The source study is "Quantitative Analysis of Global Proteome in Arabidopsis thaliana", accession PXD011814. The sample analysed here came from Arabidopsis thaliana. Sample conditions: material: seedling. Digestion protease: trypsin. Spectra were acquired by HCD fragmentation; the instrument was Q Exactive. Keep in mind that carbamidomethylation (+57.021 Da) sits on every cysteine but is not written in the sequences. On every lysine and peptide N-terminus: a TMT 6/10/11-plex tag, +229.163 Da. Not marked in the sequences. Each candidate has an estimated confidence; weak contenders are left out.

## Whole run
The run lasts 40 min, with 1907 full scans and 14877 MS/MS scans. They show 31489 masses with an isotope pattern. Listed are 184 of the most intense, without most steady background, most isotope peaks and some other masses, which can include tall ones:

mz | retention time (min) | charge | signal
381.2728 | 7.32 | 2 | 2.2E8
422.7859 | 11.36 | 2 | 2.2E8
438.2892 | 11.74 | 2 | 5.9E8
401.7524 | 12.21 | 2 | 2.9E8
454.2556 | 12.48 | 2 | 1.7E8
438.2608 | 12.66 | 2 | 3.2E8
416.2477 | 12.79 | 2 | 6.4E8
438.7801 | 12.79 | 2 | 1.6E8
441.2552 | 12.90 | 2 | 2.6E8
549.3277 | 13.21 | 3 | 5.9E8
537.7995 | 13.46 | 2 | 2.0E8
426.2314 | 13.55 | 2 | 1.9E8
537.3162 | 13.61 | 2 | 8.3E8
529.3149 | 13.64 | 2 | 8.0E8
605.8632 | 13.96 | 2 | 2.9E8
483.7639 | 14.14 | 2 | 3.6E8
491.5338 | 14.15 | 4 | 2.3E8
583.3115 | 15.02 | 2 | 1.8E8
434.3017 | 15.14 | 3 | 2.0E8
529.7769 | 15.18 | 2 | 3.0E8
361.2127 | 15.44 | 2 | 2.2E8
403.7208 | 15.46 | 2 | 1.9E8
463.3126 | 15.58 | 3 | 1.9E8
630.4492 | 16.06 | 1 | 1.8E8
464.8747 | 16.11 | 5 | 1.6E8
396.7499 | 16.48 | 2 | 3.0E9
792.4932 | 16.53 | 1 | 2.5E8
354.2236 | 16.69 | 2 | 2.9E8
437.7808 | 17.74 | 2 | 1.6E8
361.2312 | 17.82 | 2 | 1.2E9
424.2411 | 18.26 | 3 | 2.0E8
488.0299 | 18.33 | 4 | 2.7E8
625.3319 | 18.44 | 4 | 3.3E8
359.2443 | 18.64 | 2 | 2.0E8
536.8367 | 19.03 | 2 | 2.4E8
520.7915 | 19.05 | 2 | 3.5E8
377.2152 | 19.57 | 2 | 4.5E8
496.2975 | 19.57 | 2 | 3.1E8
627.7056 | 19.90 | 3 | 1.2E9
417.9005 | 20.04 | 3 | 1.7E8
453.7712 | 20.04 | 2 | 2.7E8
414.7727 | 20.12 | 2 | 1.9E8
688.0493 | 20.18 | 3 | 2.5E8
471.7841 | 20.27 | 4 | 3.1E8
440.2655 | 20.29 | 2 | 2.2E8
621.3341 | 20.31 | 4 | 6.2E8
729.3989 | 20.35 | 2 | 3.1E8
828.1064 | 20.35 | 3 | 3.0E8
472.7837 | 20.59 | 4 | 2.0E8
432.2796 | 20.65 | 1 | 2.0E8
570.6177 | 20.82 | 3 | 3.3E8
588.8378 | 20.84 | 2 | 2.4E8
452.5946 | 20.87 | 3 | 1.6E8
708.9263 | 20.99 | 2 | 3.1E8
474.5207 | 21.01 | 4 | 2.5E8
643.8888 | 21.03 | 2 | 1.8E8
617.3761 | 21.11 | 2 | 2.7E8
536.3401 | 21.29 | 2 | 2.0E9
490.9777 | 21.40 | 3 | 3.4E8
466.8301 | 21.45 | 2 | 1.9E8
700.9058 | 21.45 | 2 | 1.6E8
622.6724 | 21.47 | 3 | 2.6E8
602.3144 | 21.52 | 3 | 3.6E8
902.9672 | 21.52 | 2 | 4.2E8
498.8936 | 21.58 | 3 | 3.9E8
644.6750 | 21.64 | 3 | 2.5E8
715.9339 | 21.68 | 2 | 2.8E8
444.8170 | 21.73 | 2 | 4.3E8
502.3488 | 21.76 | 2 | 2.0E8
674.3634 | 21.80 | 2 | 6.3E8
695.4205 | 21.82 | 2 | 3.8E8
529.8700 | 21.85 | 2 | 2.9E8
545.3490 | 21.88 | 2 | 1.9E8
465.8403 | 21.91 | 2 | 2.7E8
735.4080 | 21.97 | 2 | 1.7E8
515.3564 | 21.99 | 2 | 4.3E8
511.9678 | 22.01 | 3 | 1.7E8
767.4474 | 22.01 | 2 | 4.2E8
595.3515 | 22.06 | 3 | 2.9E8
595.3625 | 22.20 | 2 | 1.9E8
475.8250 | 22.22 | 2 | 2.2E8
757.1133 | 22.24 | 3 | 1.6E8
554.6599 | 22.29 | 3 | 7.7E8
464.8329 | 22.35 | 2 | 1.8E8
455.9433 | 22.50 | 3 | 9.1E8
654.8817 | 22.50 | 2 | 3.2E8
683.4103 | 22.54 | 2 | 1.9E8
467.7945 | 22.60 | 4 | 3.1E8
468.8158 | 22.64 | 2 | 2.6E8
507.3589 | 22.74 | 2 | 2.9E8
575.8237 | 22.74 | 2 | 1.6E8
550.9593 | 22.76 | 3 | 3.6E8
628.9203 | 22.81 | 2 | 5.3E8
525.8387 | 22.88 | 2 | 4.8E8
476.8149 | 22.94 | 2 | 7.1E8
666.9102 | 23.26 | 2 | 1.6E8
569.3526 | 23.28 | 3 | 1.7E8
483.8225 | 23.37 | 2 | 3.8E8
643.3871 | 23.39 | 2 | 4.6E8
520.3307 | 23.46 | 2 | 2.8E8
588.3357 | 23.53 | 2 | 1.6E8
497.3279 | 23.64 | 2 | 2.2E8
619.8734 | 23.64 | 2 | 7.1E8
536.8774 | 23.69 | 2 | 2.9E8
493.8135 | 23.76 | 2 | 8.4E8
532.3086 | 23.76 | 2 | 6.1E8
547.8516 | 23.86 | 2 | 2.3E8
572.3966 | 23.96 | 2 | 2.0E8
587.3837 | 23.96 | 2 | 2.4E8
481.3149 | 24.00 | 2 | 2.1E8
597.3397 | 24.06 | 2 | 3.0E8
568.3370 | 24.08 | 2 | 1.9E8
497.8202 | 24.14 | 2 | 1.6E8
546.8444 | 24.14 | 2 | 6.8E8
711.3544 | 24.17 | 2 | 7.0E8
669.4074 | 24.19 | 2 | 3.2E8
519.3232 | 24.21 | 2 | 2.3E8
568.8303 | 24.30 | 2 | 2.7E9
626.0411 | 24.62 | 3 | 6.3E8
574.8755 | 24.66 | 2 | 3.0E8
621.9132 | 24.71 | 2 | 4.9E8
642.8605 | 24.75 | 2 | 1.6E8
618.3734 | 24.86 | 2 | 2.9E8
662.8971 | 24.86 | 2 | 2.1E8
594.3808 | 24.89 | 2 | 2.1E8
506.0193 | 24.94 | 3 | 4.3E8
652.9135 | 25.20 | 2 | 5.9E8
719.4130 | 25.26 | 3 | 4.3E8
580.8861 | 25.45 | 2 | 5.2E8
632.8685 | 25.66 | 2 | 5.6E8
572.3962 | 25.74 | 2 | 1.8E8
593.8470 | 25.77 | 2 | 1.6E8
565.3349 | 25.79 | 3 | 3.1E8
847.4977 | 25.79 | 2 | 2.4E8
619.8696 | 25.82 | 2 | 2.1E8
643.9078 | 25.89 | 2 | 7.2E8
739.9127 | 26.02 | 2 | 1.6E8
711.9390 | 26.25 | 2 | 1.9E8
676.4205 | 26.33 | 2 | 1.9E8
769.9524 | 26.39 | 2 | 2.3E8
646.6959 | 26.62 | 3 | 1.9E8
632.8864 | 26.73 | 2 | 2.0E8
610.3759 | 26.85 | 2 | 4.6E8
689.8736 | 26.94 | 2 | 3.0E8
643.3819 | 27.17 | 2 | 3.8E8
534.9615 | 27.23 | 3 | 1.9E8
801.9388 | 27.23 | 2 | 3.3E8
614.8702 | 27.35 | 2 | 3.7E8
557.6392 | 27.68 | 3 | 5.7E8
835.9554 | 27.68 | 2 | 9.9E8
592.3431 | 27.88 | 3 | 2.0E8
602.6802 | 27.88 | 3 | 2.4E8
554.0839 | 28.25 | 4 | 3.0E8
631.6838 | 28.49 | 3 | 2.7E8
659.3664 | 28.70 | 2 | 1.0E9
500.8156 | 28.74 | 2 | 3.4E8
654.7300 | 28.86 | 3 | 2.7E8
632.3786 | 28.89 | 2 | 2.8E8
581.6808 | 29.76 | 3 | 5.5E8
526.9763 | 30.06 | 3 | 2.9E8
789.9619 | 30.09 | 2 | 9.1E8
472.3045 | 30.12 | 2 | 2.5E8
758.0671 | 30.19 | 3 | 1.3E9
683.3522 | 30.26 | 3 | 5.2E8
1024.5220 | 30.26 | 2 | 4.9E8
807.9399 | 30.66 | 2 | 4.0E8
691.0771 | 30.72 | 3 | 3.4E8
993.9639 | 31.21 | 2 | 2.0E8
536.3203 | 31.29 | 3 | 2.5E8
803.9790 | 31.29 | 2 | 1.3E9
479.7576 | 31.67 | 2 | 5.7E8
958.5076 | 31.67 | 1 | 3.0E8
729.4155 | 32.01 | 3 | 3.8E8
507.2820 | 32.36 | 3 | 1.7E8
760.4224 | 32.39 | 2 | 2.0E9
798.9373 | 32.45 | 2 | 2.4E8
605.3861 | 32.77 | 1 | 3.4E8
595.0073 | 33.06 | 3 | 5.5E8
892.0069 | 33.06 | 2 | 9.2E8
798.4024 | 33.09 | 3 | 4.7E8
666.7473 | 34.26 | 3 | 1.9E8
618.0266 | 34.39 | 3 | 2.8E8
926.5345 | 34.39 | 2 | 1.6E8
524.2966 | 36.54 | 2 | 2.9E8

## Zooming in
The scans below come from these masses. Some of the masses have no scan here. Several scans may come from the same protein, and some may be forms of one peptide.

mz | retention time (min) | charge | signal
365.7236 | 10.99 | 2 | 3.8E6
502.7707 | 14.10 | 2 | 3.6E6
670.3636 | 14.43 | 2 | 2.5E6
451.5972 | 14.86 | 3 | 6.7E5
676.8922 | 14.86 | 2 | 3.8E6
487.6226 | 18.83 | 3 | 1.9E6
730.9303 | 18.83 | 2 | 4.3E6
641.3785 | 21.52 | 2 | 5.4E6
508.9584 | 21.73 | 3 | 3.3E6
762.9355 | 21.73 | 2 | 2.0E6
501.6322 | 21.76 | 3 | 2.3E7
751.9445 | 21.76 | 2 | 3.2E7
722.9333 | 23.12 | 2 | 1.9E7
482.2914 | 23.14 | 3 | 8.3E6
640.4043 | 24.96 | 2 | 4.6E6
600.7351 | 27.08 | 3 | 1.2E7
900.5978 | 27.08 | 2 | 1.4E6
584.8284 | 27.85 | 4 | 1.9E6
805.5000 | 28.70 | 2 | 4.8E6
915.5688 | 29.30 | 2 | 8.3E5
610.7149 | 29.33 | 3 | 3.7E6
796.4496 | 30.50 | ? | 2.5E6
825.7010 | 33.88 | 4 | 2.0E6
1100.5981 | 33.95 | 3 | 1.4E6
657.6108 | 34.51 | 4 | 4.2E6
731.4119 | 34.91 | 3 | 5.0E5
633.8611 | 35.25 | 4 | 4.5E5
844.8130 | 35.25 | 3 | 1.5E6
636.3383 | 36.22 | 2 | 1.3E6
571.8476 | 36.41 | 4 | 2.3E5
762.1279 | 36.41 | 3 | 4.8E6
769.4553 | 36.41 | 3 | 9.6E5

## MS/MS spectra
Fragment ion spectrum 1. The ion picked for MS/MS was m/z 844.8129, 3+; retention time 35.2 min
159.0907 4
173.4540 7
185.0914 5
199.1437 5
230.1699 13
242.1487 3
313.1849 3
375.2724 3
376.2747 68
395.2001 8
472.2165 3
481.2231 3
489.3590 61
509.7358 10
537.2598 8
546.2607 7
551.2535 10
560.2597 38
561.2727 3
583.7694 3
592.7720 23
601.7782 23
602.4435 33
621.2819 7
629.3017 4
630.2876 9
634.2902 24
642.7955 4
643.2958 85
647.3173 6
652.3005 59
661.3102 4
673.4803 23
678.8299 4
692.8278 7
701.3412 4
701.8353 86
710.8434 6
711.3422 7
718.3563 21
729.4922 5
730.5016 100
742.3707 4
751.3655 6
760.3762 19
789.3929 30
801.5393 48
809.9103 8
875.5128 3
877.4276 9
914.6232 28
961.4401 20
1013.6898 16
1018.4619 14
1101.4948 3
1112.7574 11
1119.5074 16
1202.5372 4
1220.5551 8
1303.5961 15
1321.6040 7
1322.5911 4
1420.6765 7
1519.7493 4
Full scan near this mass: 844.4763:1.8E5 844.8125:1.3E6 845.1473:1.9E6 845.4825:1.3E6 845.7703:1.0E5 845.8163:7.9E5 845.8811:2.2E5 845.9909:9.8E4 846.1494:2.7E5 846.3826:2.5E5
Rank 1: SQDSAAGDGTTTVVVIAGALLK - 0.99
Source protein: T-complex protein 1 subunit delta (CCT4, Q9LV21)
Explained peaks: 730.5016 y5 | 376.2747 y1 | 489.3590 y2 | 801.5393 y6 | 602.4435 y3 | 789.3929 b6 | 914.6232 y7 | 673.4803 y4 | 718.3563 b5 | 961.4401 b8 | 1013.6898 y8 | 1119.5074 b10 | 1303.5961 b12-18 | 1018.4619 b9 | 230.1699 tag ion | 1112.7574 y9 | 630.2876 b4-17 | 1220.5551 b11 | 1321.6040 b12 | 1420.6765 b13 | 647.3173 b4 | 199.1437 VV internal | 1202.5372 b11-18 | 1519.7493 b14 | 313.1849 IAGA internal | 1101.4948 b10-18 | 242.1487 IAG internal

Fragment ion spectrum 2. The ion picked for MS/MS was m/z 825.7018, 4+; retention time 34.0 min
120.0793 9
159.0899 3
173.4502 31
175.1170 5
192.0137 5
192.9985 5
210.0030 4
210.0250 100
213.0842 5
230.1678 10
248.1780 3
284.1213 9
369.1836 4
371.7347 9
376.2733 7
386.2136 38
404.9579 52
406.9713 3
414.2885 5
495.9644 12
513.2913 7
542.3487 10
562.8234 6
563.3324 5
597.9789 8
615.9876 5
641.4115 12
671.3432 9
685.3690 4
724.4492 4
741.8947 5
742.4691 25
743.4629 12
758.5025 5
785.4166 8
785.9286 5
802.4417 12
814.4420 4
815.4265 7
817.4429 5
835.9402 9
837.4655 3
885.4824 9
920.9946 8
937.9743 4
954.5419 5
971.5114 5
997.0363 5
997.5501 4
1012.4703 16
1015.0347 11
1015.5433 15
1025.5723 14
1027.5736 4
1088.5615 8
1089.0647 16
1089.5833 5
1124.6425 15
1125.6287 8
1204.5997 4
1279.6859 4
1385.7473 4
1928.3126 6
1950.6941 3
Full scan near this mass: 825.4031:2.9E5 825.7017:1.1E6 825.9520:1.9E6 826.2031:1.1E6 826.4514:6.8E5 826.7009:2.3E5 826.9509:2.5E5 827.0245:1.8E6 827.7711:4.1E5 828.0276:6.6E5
Rank 1: ALQVTPDAVFSTAVTSLKPEDGLDPNR - 0.99
Source protein: 3-deoxy-manno-octulosonate cytidylyltransferase (AT9943_LOCUS3763, A0A7G2DXH0)
Explained peaks: 386.2136 y3 | 742.4691 b5 | 1012.4703 y9 | 1089.0647 y18^2+ isotope | 1015.5433 y17^2+ isotope | 1124.6425 b9 | 1025.5723 b8 | 641.4115 b4 | 1015.0347 y17^2+ | 542.3487 b3 | 230.1678 tag ion | 671.3432 y6 | 284.1213 PDA internal | 885.4824 y14^2+ | 120.0793 imm F | 835.9402 y13^2+ | 920.9946 y15^2+ | 1088.5615 y18^2+ | 785.4166 y12^2+ | 954.5419 b7 | 741.8947 y11^2+ | 971.5114 y16^2+ | 414.2885 b2 | 175.1170 y1 | 724.4492 b5-18 | 685.3690 y10^2+ | 369.1836 y3-17 | 1279.6859 y22^2+

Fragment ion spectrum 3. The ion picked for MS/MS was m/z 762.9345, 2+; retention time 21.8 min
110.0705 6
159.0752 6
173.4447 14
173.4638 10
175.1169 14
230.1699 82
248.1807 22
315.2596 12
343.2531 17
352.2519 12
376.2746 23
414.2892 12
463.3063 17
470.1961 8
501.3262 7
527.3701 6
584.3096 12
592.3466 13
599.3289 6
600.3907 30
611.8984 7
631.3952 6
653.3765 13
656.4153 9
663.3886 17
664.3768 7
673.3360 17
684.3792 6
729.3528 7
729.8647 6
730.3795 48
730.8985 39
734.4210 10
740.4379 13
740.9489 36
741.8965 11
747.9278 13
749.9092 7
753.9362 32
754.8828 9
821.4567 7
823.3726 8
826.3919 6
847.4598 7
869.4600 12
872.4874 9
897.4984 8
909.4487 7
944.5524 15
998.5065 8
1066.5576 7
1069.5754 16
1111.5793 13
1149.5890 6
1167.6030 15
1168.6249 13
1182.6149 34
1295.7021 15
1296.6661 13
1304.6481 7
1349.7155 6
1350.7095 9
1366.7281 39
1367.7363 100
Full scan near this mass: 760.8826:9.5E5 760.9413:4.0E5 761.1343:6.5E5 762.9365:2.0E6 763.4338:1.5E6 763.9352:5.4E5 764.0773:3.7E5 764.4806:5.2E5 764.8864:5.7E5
Rank 1: IALESESPAK + a sodium ion in place of a proton (+21.982 Da) (site open) - 0.90
Source protein: Uncharacterized protein At3g61260 (At3g61260, Q9M2D8)
Explained peaks: 230.1699 tag ion | 1182.6149 y9 | 753.9362 precursor-18^2+ | 376.2746 y1 | 343.2531 b1 | 1111.5793 y8 | 414.2892 b2 | 869.4600 y6 | 315.2596 a1 | 656.4153 b4 | 1149.5890 b9 | 631.3952 y4 | 527.3701 b3

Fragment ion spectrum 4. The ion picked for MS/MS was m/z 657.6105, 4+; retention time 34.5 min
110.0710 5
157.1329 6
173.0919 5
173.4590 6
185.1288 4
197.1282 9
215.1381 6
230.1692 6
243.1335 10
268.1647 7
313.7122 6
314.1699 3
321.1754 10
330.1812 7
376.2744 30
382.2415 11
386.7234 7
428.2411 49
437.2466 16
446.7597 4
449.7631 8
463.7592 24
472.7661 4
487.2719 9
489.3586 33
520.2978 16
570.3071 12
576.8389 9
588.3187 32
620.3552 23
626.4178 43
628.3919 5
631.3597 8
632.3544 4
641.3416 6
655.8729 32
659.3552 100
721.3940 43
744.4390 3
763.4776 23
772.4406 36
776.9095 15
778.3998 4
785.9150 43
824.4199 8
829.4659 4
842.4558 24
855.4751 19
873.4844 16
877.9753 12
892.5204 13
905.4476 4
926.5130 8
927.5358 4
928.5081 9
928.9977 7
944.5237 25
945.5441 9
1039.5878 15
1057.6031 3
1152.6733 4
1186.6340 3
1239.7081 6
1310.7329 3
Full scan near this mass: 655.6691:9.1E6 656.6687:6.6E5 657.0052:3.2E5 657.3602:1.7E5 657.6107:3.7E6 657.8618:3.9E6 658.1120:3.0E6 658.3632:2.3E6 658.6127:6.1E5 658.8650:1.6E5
Rank 1: GAETALTALEMASLFEHHLK - 0.99
Source protein: 6,7-dimethyl-8-ribityllumazine synthase, chloroplastic (At2g44050, O80575)
Explained peaks: 659.3552 b5 | 721.3940 y10^2+ | 626.4178 y3 | 785.9150 y11^2+ | 772.4406 b6 | 489.3586 y2 | 588.3187 b4 | 655.8729 y9^2+ | 376.2744 y1 | 944.5237 b8 | 842.4558 y12^2+ | 763.4776 y4 | 620.3552 y8^2+ | 855.4751 b7-18 | 873.4844 b7 | 520.2978 y6^2+ | 776.9095 y11-18^2+ | 1039.5878 y6 | 892.5204 y5 | 877.9753 y13^2+ | 570.3071 b4-18 | 382.2415 y4^2+ | 243.1335 LE internal | 197.1282 LT-18 internal | 576.8389 y7^2+ | 928.5081 y14^2+ | 487.2719 b3 | 926.5130 b8-18 | 631.3597 a5 | 230.1692 tag ion | 157.1329 AL-28 internal | 641.3416 b5-18 | 313.7122 y3^2+ | 1239.7081 y8 | 215.1381 LT internal | 110.0710 imm H | 173.0919 TA internal | 185.1288 AL internal | 1152.6733 y7 | 446.7597 y5^2+ | 1310.7329 y9 | 744.4390 a6 | 1057.6031 b9 | 314.1699 ALE internal

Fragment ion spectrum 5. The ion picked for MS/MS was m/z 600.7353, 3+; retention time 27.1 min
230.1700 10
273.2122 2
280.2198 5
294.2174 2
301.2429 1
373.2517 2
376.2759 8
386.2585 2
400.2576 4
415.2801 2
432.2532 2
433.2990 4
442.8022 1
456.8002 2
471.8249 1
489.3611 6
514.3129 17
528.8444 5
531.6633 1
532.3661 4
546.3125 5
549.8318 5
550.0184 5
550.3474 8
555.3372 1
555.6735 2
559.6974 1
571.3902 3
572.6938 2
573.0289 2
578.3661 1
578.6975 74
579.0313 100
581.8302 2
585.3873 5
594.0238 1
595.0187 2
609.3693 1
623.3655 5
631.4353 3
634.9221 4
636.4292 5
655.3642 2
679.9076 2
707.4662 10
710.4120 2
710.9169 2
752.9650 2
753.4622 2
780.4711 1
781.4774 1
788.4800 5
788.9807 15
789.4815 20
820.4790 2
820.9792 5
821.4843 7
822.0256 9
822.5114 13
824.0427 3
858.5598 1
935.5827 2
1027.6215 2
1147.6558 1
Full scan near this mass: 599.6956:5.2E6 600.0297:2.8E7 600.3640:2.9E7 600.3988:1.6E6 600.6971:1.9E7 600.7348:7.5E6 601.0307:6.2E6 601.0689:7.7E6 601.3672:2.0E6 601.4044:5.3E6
Rank 1: IKELGGIVVGK - 0.90
Source protein: Glutamyl-tRNA(Gln) amidotransferase subunit A, chloroplastic/mitochondrial (GATA, Q9LI77)
Explained peaks: 230.1700 tag ion | 376.2759 y1 | 585.3873 b7^2+ | 528.8444 b6^2+ | 532.3661 y3 | 433.2990 y2 | 634.9221 b8^2+ | 631.4353 y4 | 415.2801 b3^2+ | 858.5598 y7 | 471.8249 b4^2+

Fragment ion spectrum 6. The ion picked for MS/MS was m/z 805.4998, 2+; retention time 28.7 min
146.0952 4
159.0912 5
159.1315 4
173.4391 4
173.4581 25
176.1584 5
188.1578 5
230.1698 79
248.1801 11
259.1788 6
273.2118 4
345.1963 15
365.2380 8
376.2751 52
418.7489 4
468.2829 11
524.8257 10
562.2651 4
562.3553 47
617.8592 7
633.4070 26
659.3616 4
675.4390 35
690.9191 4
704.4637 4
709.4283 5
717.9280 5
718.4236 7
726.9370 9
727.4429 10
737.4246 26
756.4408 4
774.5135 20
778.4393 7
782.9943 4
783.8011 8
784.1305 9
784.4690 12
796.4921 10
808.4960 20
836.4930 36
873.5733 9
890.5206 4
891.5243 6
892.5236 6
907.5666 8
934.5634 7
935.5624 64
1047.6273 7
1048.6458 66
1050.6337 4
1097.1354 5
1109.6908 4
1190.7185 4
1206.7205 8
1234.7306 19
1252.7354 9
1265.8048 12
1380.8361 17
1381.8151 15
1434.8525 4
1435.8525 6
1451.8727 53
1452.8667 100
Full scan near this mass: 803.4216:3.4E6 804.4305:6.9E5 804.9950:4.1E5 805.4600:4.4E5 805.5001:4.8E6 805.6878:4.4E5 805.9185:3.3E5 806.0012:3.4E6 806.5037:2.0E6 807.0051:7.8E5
Rank 1: unidentified

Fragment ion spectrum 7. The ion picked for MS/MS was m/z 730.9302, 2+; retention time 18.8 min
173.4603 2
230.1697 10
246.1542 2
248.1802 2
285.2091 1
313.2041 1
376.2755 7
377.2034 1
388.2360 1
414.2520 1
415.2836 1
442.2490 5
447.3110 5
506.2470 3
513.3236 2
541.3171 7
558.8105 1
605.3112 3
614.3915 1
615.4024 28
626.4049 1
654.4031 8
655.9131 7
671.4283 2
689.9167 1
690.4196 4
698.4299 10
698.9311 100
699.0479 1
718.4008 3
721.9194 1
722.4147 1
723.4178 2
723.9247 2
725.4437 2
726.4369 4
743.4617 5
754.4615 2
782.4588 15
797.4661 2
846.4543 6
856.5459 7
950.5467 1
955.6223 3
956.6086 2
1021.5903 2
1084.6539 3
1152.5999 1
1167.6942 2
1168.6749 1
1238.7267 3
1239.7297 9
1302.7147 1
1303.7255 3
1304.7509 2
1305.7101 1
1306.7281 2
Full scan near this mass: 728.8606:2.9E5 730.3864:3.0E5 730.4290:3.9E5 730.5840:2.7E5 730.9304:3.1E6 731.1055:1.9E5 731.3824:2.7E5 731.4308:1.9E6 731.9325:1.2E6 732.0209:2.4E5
Rank 1: M[+15.9949]EVLQPAAK - 0.99
Source protein: T-complex protein 1 subunit delta (CCT4, Q9LV21)
Explained peaks: 698.9311 precursor-64^2+ | 615.4024 y4 | 782.4588 b5-64 | 230.1697 tag ion | 654.4031 b4-64 | 856.5459 y6 | 376.2755 y1 | 541.3171 b3-64 | 846.4543 b5 | 442.2490 b2-64 | 743.4617 y5 | 447.3110 y2 | 726.4369 y5-17 | 718.4008 b4 | 955.6223 y7 | 1084.6539 y8 | 605.3112 b3 | 506.2470 b2 | 1021.5903 b8-64 | 722.4147 precursor-17^2+ | 377.2034 b1 | 950.5467 b7-64 | 721.9194 precursor-18^2+

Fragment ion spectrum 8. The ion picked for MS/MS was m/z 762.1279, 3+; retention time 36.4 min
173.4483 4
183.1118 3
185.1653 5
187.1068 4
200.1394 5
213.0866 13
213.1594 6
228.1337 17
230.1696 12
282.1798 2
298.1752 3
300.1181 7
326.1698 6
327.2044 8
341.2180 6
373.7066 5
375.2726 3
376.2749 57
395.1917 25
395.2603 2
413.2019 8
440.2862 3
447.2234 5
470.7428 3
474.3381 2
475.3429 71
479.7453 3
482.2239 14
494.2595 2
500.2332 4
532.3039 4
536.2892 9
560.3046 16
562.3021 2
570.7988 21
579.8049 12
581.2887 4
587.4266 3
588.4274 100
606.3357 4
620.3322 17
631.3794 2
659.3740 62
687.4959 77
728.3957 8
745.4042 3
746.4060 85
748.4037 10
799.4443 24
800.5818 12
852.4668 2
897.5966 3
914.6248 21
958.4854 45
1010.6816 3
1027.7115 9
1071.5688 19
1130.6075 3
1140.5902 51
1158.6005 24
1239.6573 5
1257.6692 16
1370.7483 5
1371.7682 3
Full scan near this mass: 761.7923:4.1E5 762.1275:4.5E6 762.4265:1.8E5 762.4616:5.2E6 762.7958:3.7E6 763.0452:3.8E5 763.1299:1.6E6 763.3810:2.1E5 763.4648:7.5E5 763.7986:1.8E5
Rank 1: GCIVSPDLSVLNLVIVK - 0.99
Source protein: Small ribosomal subunit protein eS6z (RPS6A, O48549) (or a close relative)
Explained peaks: 588.4274 y3 | 746.4060 b5 | 687.4959 y4 | 475.3429 y2 | 659.3740 b4 | 376.2749 y1 | 1140.5902 b9-18 | 958.4854 b7 | 1158.6005 b9 | 914.6248 y6 | 1071.5688 b8 | 228.1337 LN internal | 1257.6692 b10 | 560.3046 b3 | 213.0866 PD internal | 800.5818 y5 | 230.1696 tag ion | 1027.7115 y7 | 327.2044 VLN internal | 413.2019 SPDL internal | 728.3957 b5-18 | 300.1181 SPD internal | 341.2180 LNL internal | 326.1698 PDL internal | 213.1594 IV internal | 1239.6573 b10-18 | 1370.7483 b11 | 200.1394 LN-28 internal | 447.2234 b2 | 185.1653 IV-28 internal | 187.1068 VS internal | 1010.6816 y7-17 | 897.5966 y6-17 | 440.2862 VLNL internal | 1130.6075 a9 | 631.3794 a4

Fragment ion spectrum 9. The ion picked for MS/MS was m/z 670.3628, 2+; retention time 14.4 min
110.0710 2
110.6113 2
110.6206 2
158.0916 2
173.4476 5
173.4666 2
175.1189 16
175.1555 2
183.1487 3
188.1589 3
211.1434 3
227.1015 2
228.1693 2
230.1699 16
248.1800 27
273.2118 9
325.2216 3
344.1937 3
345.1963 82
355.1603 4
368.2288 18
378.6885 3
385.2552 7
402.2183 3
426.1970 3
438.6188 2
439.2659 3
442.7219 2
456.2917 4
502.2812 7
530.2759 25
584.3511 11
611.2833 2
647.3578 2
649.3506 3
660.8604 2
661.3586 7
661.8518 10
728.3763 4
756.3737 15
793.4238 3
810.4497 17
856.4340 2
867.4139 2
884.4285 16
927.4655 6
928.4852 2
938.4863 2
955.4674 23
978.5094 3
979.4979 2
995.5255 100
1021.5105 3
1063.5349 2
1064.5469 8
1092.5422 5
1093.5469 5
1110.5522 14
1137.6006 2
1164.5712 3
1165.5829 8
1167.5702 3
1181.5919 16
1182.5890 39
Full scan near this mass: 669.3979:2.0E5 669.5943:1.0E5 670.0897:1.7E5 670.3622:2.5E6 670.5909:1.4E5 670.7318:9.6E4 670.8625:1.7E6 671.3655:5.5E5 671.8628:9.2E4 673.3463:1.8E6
Rank 1: N[+0.9840]GQPEQAPLR - 0.99
Source protein: PYK10-binding protein 1 (PBP1, O04314)
Explained peaks: 995.5255 y9 | 345.1963 b1 | 530.2759 b3 | 955.4674 b7 | 368.2288 y3-17 | 810.4497 y7 | 230.1699 tag ion | 884.4285 b6 | 175.1189 y1 | 756.3737 b5 | 584.3511 y5 | 661.8518 precursor-17^2+ | 385.2552 y3 | 661.3586 precursor-18^2+ | 502.2812 a3 | 355.1603 QPE internal | 456.2917 y4 | 728.3763 a5 | 211.1434 PL internal | 439.2659 y4-17 | 402.2183 b2 | 793.4238 y7-17 | 183.1487 PL-28 internal | 426.1970 PEQA internal | 158.0916 y1-17 | 856.4340 a6 | 227.1015 PE internal

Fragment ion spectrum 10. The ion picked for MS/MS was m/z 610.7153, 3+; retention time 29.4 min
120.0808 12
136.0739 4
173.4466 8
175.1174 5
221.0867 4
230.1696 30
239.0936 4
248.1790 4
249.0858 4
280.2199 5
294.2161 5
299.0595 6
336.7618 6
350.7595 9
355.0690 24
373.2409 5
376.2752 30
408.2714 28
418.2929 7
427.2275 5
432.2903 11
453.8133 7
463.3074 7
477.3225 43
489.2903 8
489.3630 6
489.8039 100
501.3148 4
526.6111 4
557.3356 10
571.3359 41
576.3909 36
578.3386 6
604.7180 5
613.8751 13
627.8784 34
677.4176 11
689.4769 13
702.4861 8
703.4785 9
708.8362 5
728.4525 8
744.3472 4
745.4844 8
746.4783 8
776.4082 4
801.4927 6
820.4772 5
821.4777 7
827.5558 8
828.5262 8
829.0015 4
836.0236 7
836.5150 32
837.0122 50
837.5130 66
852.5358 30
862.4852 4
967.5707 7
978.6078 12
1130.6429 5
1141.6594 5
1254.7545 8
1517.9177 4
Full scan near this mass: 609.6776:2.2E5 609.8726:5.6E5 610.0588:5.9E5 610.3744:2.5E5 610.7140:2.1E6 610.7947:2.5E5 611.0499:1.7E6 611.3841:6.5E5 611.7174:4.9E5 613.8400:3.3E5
Rank 1: KLYDYLVTK - 0.99
Source protein: Nucleolar protein 56 (At1g56110, A0A178WNA8)
Explained peaks: 489.8039 b4^2+ | 477.3225 y2 | 571.3359 b5^2+ | 576.3909 y3 | 627.8784 b6^2+ | 230.1696 tag ion | 852.5358 y5 | 376.2752 y1 | 689.4769 y4 | 978.6078 b4 | 432.2903 b3^2+ | 677.4176 b7^2+ | 350.7595 b2^2+ | 1254.7545 b6 | 967.5707 y6 | 1141.6594 b5 | 294.2161 b1^2+ | 1130.6429 y7 | 604.7180 precursor-18^3+ | 136.0739 imm Y

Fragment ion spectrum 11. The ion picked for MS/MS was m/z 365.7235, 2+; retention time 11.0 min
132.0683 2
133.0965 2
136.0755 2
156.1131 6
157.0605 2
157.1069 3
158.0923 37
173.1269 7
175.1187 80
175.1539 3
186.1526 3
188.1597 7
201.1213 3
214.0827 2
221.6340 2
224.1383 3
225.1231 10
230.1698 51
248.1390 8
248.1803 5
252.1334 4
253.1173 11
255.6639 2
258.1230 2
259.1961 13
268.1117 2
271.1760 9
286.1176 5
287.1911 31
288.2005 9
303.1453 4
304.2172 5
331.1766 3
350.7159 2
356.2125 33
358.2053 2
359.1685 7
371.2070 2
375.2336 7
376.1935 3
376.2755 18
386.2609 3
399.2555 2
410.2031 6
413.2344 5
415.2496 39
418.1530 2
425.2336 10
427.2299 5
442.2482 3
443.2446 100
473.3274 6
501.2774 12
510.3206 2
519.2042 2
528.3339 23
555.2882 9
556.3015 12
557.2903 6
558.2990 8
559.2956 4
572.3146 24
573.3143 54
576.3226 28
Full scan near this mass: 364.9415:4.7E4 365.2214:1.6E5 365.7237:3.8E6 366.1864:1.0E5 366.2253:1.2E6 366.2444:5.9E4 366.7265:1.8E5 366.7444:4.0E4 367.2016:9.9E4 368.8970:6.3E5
Rank 1: no confident match

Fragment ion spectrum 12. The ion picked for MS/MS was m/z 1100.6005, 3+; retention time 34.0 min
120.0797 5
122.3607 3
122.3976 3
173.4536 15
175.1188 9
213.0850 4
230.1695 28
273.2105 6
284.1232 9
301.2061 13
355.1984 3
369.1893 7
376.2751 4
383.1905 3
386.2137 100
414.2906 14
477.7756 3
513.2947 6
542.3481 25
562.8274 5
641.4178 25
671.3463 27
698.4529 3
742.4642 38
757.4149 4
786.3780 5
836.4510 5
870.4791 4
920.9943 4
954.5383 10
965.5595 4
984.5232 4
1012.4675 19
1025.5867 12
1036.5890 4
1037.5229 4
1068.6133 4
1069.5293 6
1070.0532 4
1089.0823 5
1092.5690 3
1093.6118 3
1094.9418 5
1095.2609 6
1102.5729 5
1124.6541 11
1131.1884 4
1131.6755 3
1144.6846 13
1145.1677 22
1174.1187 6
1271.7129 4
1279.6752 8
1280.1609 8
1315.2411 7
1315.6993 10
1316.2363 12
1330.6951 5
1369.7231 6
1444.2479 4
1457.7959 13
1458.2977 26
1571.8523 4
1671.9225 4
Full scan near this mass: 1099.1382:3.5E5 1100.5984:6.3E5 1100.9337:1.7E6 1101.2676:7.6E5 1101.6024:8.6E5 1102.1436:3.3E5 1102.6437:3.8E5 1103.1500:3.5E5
Same neutral mass as scan 2, in a different charge state and at about the same time. Shared peaks include that scan's b8, b9, y1, y3, y6, y9, y15^2+ and y22^2+.
Rank 1: ALQVTPDAVFSTAVTSLKPEDGLDPNR - 0.99
Source protein: 3-deoxy-manno-octulosonate cytidylyltransferase (AT9943_LOCUS3763, A0A7G2DXH0)
Explained peaks: 386.2137 y3 | 742.4642 b5 | 230.1695 tag ion | 671.3463 y6 | 1458.2977 b24^2+ isotope | 542.3481 b3 | 641.4178 b4 | 1012.4675 y9 | 414.2906 b2 | 301.2061 b1 | 1457.7959 b24^2+ | 1025.5867 b8 | 1124.6541 b9 | 954.5383 b7 | 175.1188 y1 | 284.1232 PDA internal | 1279.6752 y22^2+ | 369.1893 y3-17 | 1315.2411 b21^2+ | 1369.7231 y10 | 273.2105 a1 | 786.3780 y7 | 120.0797 imm F | 1271.7129 b10 | 920.9943 y15^2+ | 213.0850 PD internal | 383.1905 PDAV internal

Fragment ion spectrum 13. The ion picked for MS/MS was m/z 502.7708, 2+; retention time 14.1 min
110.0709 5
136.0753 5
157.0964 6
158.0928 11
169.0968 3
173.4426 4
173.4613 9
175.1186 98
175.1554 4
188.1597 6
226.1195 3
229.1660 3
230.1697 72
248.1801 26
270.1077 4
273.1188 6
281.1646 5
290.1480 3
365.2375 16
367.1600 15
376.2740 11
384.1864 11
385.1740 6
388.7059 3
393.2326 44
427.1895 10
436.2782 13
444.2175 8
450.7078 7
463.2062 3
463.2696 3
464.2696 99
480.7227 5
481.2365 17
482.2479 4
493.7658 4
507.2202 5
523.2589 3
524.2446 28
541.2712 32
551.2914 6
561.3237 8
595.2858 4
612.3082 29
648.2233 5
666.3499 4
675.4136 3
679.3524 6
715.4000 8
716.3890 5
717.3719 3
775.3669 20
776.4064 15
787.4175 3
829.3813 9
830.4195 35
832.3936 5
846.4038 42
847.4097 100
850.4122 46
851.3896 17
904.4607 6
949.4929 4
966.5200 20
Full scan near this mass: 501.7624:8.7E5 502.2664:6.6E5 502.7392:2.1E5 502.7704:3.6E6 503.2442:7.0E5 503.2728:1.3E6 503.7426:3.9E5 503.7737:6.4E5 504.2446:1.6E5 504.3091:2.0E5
Rank 1: YAPPGDR - 0.98
Source protein: Glycine-rich RNA-binding protein RZ1B (RZ1B, O22703)
Explained peaks: 464.2696 b2 | 175.1186 y1 | 230.1697 tag ion | 393.2326 b1 | 830.4195 b6 | 541.2712 y5 | 612.3082 y6 | 524.2446 y5-17 | 365.2375 a1 | 367.1600 PPGD internal | 436.2782 a2 | 158.0928 y1-17 | 427.1895 y4-17 | 715.4000 b5 | 444.2175 y4 | 561.3237 b3 | 273.1188 y2-17 | 136.0753 imm Y | 595.2858 y6-17 | 493.7658 precursor-18^2+ | 270.1077 PGD internal | 523.2589 y5-18 | 169.0968 AP internal | 290.1480 y2

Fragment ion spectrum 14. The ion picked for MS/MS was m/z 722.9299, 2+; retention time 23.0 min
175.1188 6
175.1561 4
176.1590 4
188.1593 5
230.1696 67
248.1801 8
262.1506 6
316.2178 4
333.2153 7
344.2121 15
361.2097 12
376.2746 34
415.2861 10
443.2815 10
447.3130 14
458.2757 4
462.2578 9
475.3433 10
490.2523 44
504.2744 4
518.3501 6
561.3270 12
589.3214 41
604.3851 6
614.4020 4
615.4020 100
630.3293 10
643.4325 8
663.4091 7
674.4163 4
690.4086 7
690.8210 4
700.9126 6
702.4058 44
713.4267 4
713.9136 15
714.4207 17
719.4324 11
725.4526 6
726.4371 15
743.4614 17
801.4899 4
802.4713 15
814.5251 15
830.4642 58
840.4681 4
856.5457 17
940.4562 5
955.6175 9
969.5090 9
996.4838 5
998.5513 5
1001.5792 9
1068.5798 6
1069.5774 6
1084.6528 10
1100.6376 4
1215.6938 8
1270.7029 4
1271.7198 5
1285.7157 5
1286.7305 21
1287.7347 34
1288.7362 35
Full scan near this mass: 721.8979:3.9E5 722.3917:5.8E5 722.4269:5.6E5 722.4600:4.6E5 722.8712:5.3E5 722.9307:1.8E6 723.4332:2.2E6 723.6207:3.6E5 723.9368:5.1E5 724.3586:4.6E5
Relative to scan 7, this peptide measures about 16.00 Da lighter. The peaks in common include scan 7's y1, y2, y4, y5, y6, y7 and y8. Shifted by that mass: that scan's b1 to 361.2097, b2 to 490.2523, b3 to 589.3214, b4 to 702.4058, b5 to 830.4642.
Rank 1: MEVLQPAAK - 0.99
Source protein: T-complex protein 1 subunit delta (CCT4, Q9LV21)
Explained peaks: 615.4020 y4 | 230.1696 tag ion | 830.4642 b5 | 490.2523 b2 | 702.4058 b4 | 589.3214 b3 | 376.2746 y1 | 714.4207 precursor-17^2+ | 743.4614 y5 | 856.5457 y6 | 802.4713 a5 | 726.4371 y5-17 | 447.3130 y2 | 361.2097 b1 | 561.3270 a3 | 1084.6528 y8 | 955.6175 y7 | 462.2578 a2 | 333.2153 a1 | 518.3501 y3 | 998.5513 b7

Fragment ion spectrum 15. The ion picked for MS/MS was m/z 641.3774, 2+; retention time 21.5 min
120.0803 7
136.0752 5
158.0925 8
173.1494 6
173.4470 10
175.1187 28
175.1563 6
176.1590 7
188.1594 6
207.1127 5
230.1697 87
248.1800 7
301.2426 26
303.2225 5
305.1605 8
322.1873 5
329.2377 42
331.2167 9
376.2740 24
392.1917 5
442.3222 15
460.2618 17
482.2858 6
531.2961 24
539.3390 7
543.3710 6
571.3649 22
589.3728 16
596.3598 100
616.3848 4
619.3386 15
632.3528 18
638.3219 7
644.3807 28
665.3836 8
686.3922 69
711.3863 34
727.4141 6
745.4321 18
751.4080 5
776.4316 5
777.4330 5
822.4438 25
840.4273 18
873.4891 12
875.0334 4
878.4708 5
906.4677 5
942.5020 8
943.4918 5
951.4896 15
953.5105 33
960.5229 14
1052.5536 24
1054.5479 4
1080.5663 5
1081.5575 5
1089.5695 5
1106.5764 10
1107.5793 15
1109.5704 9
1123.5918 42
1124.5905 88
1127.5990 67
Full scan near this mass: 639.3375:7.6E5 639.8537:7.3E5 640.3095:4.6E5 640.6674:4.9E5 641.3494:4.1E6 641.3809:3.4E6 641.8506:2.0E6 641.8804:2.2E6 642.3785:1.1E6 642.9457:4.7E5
Rank 1: VLEN[+0.9840]GYK - 0.99
Source protein: 3-deoxy-manno-octulosonate cytidylyltransferase (AT9943_LOCUS3763, A0A7G2DXH0)
Explained peaks: 596.3598 y3 | 230.1697 tag ion | 686.3922 b4 | 329.2377 b1 | 711.3863 y4 | 953.5105 y6 | 301.2426 a1 | 376.2740 y1 | 571.3649 b3 | 840.4273 y5 | 442.3222 b2 | 539.3390 y2 | 543.3710 a3 | 136.0752 imm Y | 906.4677 b6

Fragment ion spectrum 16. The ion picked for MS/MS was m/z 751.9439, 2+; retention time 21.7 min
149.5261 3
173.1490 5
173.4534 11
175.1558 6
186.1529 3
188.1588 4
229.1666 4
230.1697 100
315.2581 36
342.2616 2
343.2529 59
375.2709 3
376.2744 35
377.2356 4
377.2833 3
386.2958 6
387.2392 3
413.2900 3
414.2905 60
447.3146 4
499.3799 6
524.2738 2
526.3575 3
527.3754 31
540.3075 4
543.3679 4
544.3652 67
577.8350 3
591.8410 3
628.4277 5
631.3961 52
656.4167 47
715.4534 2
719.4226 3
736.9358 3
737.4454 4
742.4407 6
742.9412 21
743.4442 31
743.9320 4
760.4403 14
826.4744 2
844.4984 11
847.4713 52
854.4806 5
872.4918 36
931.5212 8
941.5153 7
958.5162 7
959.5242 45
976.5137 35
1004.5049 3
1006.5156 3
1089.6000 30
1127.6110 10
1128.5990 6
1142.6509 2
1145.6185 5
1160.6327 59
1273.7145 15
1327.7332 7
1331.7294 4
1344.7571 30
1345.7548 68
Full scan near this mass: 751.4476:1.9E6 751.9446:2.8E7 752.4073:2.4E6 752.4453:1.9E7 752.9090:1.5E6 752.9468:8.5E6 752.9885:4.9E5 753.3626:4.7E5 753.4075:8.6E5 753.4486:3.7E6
Compared with scan 3, this peptide measures about 21.98 Da lighter. Shared peaks include that scan's b1, b2, b3, b4, y1 and y4. Shifted by that mass: that scan's b9 to 1127.6110, y6 to 847.4713, y8 to 1089.6000, y9 to 1160.6327.
Rank 1: IALESESPAK - 0.99
Source protein: Uncharacterized protein At3g61260 (At3g61260, Q9M2D8)
Explained peaks: 230.1697 tag ion | 544.3652 y3 | 414.2905 b2 | 1160.6327 y9 | 343.2529 b1 | 631.3961 y4 | 847.4713 y6 | 656.4167 b4 | 959.5242 b7 | 315.2581 a1 | 872.4918 b6 | 376.2744 y1 | 976.5137 y7 | 743.4442 b5 | 527.3754 b3 | 1089.6000 y8 | 742.9412 precursor-18^2+ | 760.4403 y5 | 844.4984 a6 | 1127.6110 b9 | 941.5153 b7-18 | 386.2958 a2 | 499.3799 a3 | 854.4806 b6-18 | 447.3146 y2 | 526.3575 y3-18 | 715.4534 a5

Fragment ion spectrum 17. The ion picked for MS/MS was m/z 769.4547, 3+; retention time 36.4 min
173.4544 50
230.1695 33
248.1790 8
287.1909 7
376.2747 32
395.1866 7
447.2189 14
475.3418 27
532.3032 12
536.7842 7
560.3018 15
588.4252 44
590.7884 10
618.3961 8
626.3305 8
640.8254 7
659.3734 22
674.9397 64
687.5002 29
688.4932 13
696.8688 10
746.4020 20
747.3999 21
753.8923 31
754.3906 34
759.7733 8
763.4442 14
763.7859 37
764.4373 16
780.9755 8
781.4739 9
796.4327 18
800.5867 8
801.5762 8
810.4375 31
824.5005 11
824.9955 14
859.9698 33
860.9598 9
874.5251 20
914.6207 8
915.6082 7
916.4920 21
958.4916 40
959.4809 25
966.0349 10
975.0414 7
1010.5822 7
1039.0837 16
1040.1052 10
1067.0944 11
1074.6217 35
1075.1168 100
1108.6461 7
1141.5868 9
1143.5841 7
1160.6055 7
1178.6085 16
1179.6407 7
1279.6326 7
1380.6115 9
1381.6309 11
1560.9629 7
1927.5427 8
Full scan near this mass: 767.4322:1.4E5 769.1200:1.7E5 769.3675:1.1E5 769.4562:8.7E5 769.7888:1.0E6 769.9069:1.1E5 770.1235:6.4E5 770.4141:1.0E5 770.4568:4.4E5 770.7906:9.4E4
Rank 1: no peptide assigned

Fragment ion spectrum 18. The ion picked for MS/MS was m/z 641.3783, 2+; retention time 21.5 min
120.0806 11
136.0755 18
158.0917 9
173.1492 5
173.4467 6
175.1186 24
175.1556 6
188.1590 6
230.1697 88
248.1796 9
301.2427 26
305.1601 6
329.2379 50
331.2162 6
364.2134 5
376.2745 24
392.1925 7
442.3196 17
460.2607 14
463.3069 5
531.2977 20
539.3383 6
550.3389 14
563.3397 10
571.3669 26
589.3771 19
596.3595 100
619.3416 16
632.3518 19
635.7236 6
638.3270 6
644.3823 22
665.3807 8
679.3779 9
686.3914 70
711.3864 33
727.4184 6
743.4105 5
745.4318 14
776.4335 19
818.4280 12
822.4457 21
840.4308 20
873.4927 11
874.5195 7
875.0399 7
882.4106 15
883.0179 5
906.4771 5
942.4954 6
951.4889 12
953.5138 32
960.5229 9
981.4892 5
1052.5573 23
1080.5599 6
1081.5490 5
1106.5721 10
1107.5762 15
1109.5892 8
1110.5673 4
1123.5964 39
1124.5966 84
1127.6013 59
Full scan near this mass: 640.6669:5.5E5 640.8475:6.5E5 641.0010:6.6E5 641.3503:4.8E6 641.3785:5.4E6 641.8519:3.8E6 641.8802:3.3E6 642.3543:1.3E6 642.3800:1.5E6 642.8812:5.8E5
Same precursor as scan 15 and at about the same time. Shared peaks include scan 15's b4, b6, y1, y2, y3, y4, y5 and y6.
Rank 1: VLEN[+0.9840]GYK - 0.99
Source protein: 3-deoxy-manno-octulosonate cytidylyltransferase (AT9943_LOCUS3763, A0A7G2DXH0)
Explained peaks: 596.3595 y3 | 230.1697 tag ion | 686.3914 b4 | 329.2379 b1 | 711.3864 y4 | 953.5138 y6 | 301.2427 a1 | 571.3669 b3 | 376.2745 y1 | 840.4308 y5 | 136.0755 imm Y | 442.3196 b2 | 539.3383 y2 | 743.4105 b5 | 906.4771 b6

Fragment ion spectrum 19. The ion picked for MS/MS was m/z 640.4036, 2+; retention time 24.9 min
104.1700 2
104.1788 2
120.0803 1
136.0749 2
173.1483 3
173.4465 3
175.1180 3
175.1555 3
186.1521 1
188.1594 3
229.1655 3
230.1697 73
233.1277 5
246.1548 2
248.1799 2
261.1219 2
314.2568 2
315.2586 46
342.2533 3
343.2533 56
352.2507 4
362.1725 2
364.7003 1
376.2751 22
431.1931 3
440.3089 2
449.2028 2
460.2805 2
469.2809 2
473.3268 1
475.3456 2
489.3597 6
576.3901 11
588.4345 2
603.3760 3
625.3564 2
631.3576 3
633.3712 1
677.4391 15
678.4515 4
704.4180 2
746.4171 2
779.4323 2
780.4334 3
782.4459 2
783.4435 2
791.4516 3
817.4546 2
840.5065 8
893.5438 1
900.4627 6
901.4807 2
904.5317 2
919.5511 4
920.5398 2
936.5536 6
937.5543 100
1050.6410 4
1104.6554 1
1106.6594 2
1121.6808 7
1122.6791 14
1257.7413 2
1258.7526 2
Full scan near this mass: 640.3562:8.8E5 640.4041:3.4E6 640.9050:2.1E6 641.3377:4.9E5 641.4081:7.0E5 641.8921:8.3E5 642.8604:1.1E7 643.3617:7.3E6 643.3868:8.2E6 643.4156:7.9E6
Rank 1: IPYTSIK - 0.90
Source protein: Eukaryotic translation initiation factor 3 subunit M (F14P3.15, Q8W4A0)
Explained peaks: 937.5543 y6 | 230.1697 tag ion | 343.2533 b1 | 315.2586 a1 | 376.2751 y1 | 677.4391 y4 | 576.3901 y3 | 840.5065 y5 | 489.3597 y2 | 233.1277 PY-28 internal | 919.5511 y6-18 | 791.4516 b5 | 603.3760 b3 | 449.2028 PYTS internal | 920.5398 y6-17 | 362.1725 PYT internal | 469.2809 y6^2+ | 261.1219 PY internal | 904.5317 b6 | 136.0749 imm Y | 704.4180 b4 | 460.2805 y6-18^2+ | 440.3089 b2

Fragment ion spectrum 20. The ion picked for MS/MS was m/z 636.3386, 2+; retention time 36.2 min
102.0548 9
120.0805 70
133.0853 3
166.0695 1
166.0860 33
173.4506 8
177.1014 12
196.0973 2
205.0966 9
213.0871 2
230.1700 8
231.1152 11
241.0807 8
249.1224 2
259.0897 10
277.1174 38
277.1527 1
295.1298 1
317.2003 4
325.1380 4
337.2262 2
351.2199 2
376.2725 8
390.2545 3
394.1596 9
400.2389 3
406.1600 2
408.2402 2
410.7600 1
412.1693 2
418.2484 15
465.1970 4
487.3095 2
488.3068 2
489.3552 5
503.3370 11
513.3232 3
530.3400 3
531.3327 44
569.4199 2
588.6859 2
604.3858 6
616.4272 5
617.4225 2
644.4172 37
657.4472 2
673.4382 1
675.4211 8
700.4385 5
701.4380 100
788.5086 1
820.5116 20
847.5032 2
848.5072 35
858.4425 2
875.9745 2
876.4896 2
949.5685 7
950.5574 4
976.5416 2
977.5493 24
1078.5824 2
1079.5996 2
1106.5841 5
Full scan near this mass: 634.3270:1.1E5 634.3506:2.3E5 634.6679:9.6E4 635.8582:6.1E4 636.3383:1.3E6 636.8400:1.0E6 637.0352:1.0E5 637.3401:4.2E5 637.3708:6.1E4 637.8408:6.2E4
Rank 1: STLLGFEEF - 0.99
Source protein: PYK10-binding protein 1 (PBP1, O04314) (or a close relative)
Explained peaks: 701.4380 b5 | 120.0805 imm F | 531.3327 b3 | 277.1174 y2-18 | 644.4172 b4 | 848.5072 b6 | 166.0860 y1 | 977.5493 b7 | 820.5116 a6 | 418.2484 b2 | 177.1014 GF-28 internal | 503.3370 a3 | 259.0897 EE internal | 205.0966 GF internal | 102.0548 imm E | 241.0807 EE-18 internal | 230.1700 tag ion | 1106.5841 b8 | 317.2003 b1 | 390.2545 a2 | 400.2389 b2-18 | 513.3232 b3-18 | 406.1600 y3-18 | 295.1298 y2

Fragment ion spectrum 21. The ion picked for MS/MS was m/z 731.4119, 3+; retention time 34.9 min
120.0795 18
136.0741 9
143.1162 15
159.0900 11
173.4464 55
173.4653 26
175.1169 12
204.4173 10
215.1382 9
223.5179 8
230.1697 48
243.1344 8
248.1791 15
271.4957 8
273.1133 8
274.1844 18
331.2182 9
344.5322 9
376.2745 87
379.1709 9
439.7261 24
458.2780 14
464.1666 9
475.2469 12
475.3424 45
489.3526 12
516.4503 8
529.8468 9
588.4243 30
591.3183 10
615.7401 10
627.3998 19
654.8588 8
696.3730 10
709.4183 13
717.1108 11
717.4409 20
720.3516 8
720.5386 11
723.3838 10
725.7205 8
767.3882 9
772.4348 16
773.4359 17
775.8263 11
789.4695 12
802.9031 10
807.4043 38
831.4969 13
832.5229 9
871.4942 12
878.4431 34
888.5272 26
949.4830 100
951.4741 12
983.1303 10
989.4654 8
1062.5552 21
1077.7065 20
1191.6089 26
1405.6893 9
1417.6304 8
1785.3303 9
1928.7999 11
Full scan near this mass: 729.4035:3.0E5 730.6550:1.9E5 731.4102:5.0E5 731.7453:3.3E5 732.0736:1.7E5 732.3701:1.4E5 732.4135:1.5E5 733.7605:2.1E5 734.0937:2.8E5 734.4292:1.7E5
Rank 1: EVFSDAAIELGNELVK - 0.99
Source protein: Cytokinin riboside 5'-monophosphate phosphoribohydrolase LOG8 (LOG8, Q84MC2)
Explained peaks: 949.4830 b7 | 376.2745 y1 | 230.1697 tag ion | 475.3424 y2 | 807.4043 b5 | 878.4431 b6 | 588.4243 y3 | 1191.6089 b9 | 888.5272 y6 | 1062.5552 b8 | 120.0795 imm F | 458.2780 b2 | 871.4942 y6-17 | 331.2182 a1 | 215.1382 IE-28 internal | 243.1344 IE internal

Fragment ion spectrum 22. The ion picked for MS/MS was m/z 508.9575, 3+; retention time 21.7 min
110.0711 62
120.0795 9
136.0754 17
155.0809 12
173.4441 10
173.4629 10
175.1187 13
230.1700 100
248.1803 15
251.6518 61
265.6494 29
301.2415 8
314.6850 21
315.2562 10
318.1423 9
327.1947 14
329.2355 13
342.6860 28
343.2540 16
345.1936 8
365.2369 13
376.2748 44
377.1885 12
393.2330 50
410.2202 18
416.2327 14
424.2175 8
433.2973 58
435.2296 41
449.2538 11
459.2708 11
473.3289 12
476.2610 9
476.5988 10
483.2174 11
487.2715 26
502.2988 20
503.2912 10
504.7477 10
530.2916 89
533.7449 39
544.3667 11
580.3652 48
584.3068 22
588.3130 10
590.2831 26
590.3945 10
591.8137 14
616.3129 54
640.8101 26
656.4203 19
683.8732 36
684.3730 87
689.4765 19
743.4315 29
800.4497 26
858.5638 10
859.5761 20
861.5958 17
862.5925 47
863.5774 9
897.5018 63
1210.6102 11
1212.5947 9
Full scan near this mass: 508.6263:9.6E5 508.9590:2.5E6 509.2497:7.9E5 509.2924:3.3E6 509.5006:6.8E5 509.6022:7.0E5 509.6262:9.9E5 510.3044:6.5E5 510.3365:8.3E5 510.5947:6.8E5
Rank 1: no confident match

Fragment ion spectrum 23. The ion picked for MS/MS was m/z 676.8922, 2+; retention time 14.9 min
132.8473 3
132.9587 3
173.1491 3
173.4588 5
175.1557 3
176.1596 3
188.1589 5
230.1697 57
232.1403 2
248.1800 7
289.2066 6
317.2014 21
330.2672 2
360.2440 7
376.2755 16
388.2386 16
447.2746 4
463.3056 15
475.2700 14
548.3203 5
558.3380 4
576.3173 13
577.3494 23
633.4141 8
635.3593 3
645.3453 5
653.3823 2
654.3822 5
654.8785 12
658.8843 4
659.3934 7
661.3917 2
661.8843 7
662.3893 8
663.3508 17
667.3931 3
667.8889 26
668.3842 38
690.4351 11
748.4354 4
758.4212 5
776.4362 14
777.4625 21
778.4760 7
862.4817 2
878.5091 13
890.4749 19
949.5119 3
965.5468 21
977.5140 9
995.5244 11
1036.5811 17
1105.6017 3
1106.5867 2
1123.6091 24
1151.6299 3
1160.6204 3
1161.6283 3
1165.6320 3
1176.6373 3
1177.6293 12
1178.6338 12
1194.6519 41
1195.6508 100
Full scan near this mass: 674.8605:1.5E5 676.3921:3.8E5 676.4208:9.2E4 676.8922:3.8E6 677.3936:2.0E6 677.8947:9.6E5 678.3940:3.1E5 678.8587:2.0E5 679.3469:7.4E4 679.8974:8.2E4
Rank 1: SASTSLNSK - 0.99
Source protein: T-complex protein 1 subunit delta (CCT4, Q9LV21)
Explained peaks: 230.1697 tag ion | 668.3842 precursor-17^2+ | 667.8889 precursor-18^2+ | 577.3494 y3 | 777.4625 y5 | 965.5468 y7 | 317.2014 b1 | 890.4749 b7 | 663.3508 b5 | 1036.5811 y8 | 376.2755 y1 | 388.2386 b2 | 463.3056 y2 | 776.4362 b6 | 475.2700 b3 | 878.5091 y6 | 576.3173 b4 | 690.4351 y4 | 977.5140 b8 | 360.2440 a2 | 289.2066 a1 | 758.4212 b6-18 | 548.3203 a4 | 645.3453 b5-18 | 748.4354 a6 | 447.2746 a3 | 635.3593 a5 | 949.5119 a8 | 862.4817 a7

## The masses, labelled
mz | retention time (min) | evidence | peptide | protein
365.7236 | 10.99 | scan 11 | no label | -
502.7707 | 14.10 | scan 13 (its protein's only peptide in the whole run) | YAPPGDR | RZ1B (rests on one peptide)
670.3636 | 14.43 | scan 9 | N[+0.9840]GQPEQAPLR | PBP1
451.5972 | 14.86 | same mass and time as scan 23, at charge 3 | SASTSLNSK | CCT4
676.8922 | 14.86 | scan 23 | SASTSLNSK | CCT4
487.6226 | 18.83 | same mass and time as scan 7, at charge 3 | M[+15.9949]EVLQPAAK | CCT4
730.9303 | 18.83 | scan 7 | M[+15.9949]EVLQPAAK | CCT4
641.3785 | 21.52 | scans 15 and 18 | VLEN[+0.9840]GYK | 3-deoxy-manno-octulosonate cytidylyltransferase (A0A7G2DXH0)
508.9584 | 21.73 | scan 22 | no label | -
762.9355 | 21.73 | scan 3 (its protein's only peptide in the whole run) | IALESESPAK plus a sodium ion in place of a proton (+21.982 Da), site not determined | At3g61260 (rests on one peptide)
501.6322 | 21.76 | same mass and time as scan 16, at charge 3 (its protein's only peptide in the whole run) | IALESESPAK | At3g61260 (rests on one peptide)
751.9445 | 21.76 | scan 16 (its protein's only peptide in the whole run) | IALESESPAK | At3g61260 (rests on one peptide)
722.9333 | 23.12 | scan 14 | MEVLQPAAK | CCT4
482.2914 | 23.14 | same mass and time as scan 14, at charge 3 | MEVLQPAAK | CCT4
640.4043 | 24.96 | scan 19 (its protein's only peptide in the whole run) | IPYTSIK | F14P3.15 (rests on one peptide)
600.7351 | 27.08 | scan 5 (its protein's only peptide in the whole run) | IKELGGIVVGK | GATA (rests on one peptide)
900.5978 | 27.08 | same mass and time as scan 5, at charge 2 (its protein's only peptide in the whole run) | IKELGGIVVGK | GATA (rests on one peptide)
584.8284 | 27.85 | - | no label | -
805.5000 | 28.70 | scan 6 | no label | -
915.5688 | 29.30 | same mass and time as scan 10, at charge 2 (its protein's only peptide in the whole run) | KLYDYLVTK | Nucleolar protein 56 (A0A178WNA8) (rests on one peptide)
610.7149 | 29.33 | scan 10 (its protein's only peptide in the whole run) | KLYDYLVTK | Nucleolar protein 56 (A0A178WNA8) (rests on one peptide)
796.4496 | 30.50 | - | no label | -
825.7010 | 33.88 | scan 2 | ALQVTPDAVFSTAVTSLKPEDGLDPNR | 3-deoxy-manno-octulosonate cytidylyltransferase (A0A7G2DXH0)
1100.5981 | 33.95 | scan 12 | ALQVTPDAVFSTAVTSLKPEDGLDPNR | 3-deoxy-manno-octulosonate cytidylyltransferase (A0A7G2DXH0)
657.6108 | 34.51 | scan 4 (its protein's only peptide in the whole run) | GAETALTALEMASLFEHHLK | At2g44050 (rests on one peptide)
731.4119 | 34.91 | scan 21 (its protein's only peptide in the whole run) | EVFSDAAIELGNELVK | LOG8 (rests on one peptide)
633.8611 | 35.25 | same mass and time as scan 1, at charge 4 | SQDSAAGDGTTTVVVIAGALLK | CCT4
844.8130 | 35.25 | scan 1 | SQDSAAGDGTTTVVVIAGALLK | CCT4
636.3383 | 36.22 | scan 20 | STLLGFEEF | PBP1 (or a close relative)
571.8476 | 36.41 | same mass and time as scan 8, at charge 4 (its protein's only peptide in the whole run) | GCIVSPDLSVLNLVIVK | RPS6A (or a close relative) (rests on one peptide)
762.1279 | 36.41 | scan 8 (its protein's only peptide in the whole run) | GCIVSPDLSVLNLVIVK | RPS6A (or a close relative) (rests on one peptide)
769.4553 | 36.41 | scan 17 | no label | -

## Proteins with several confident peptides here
- Scans 1, 7, 14 and 23: 3 peptides of T-complex protein 1 subunit delta (CCT4, Q9LV21). These scans cover residues 77-85, 93-114 and 162-170 of its 536 residues.
- Scans 2, 12, 15 and 18: 2 peptides of 3-deoxy-manno-octulosonate cytidylyltransferase (AT9943_LOCUS3763, A0A7G2DXH0). These scans cover residues 157-183 and 252-258 of its 469 residues.
- Scans 9 and 20: 2 peptides of PYK10-binding protein 1 (PBP1, O04314). These scans cover residues 47-56 and 208-216 of its 298 residues. 1 of the peptides could also come from a close relative.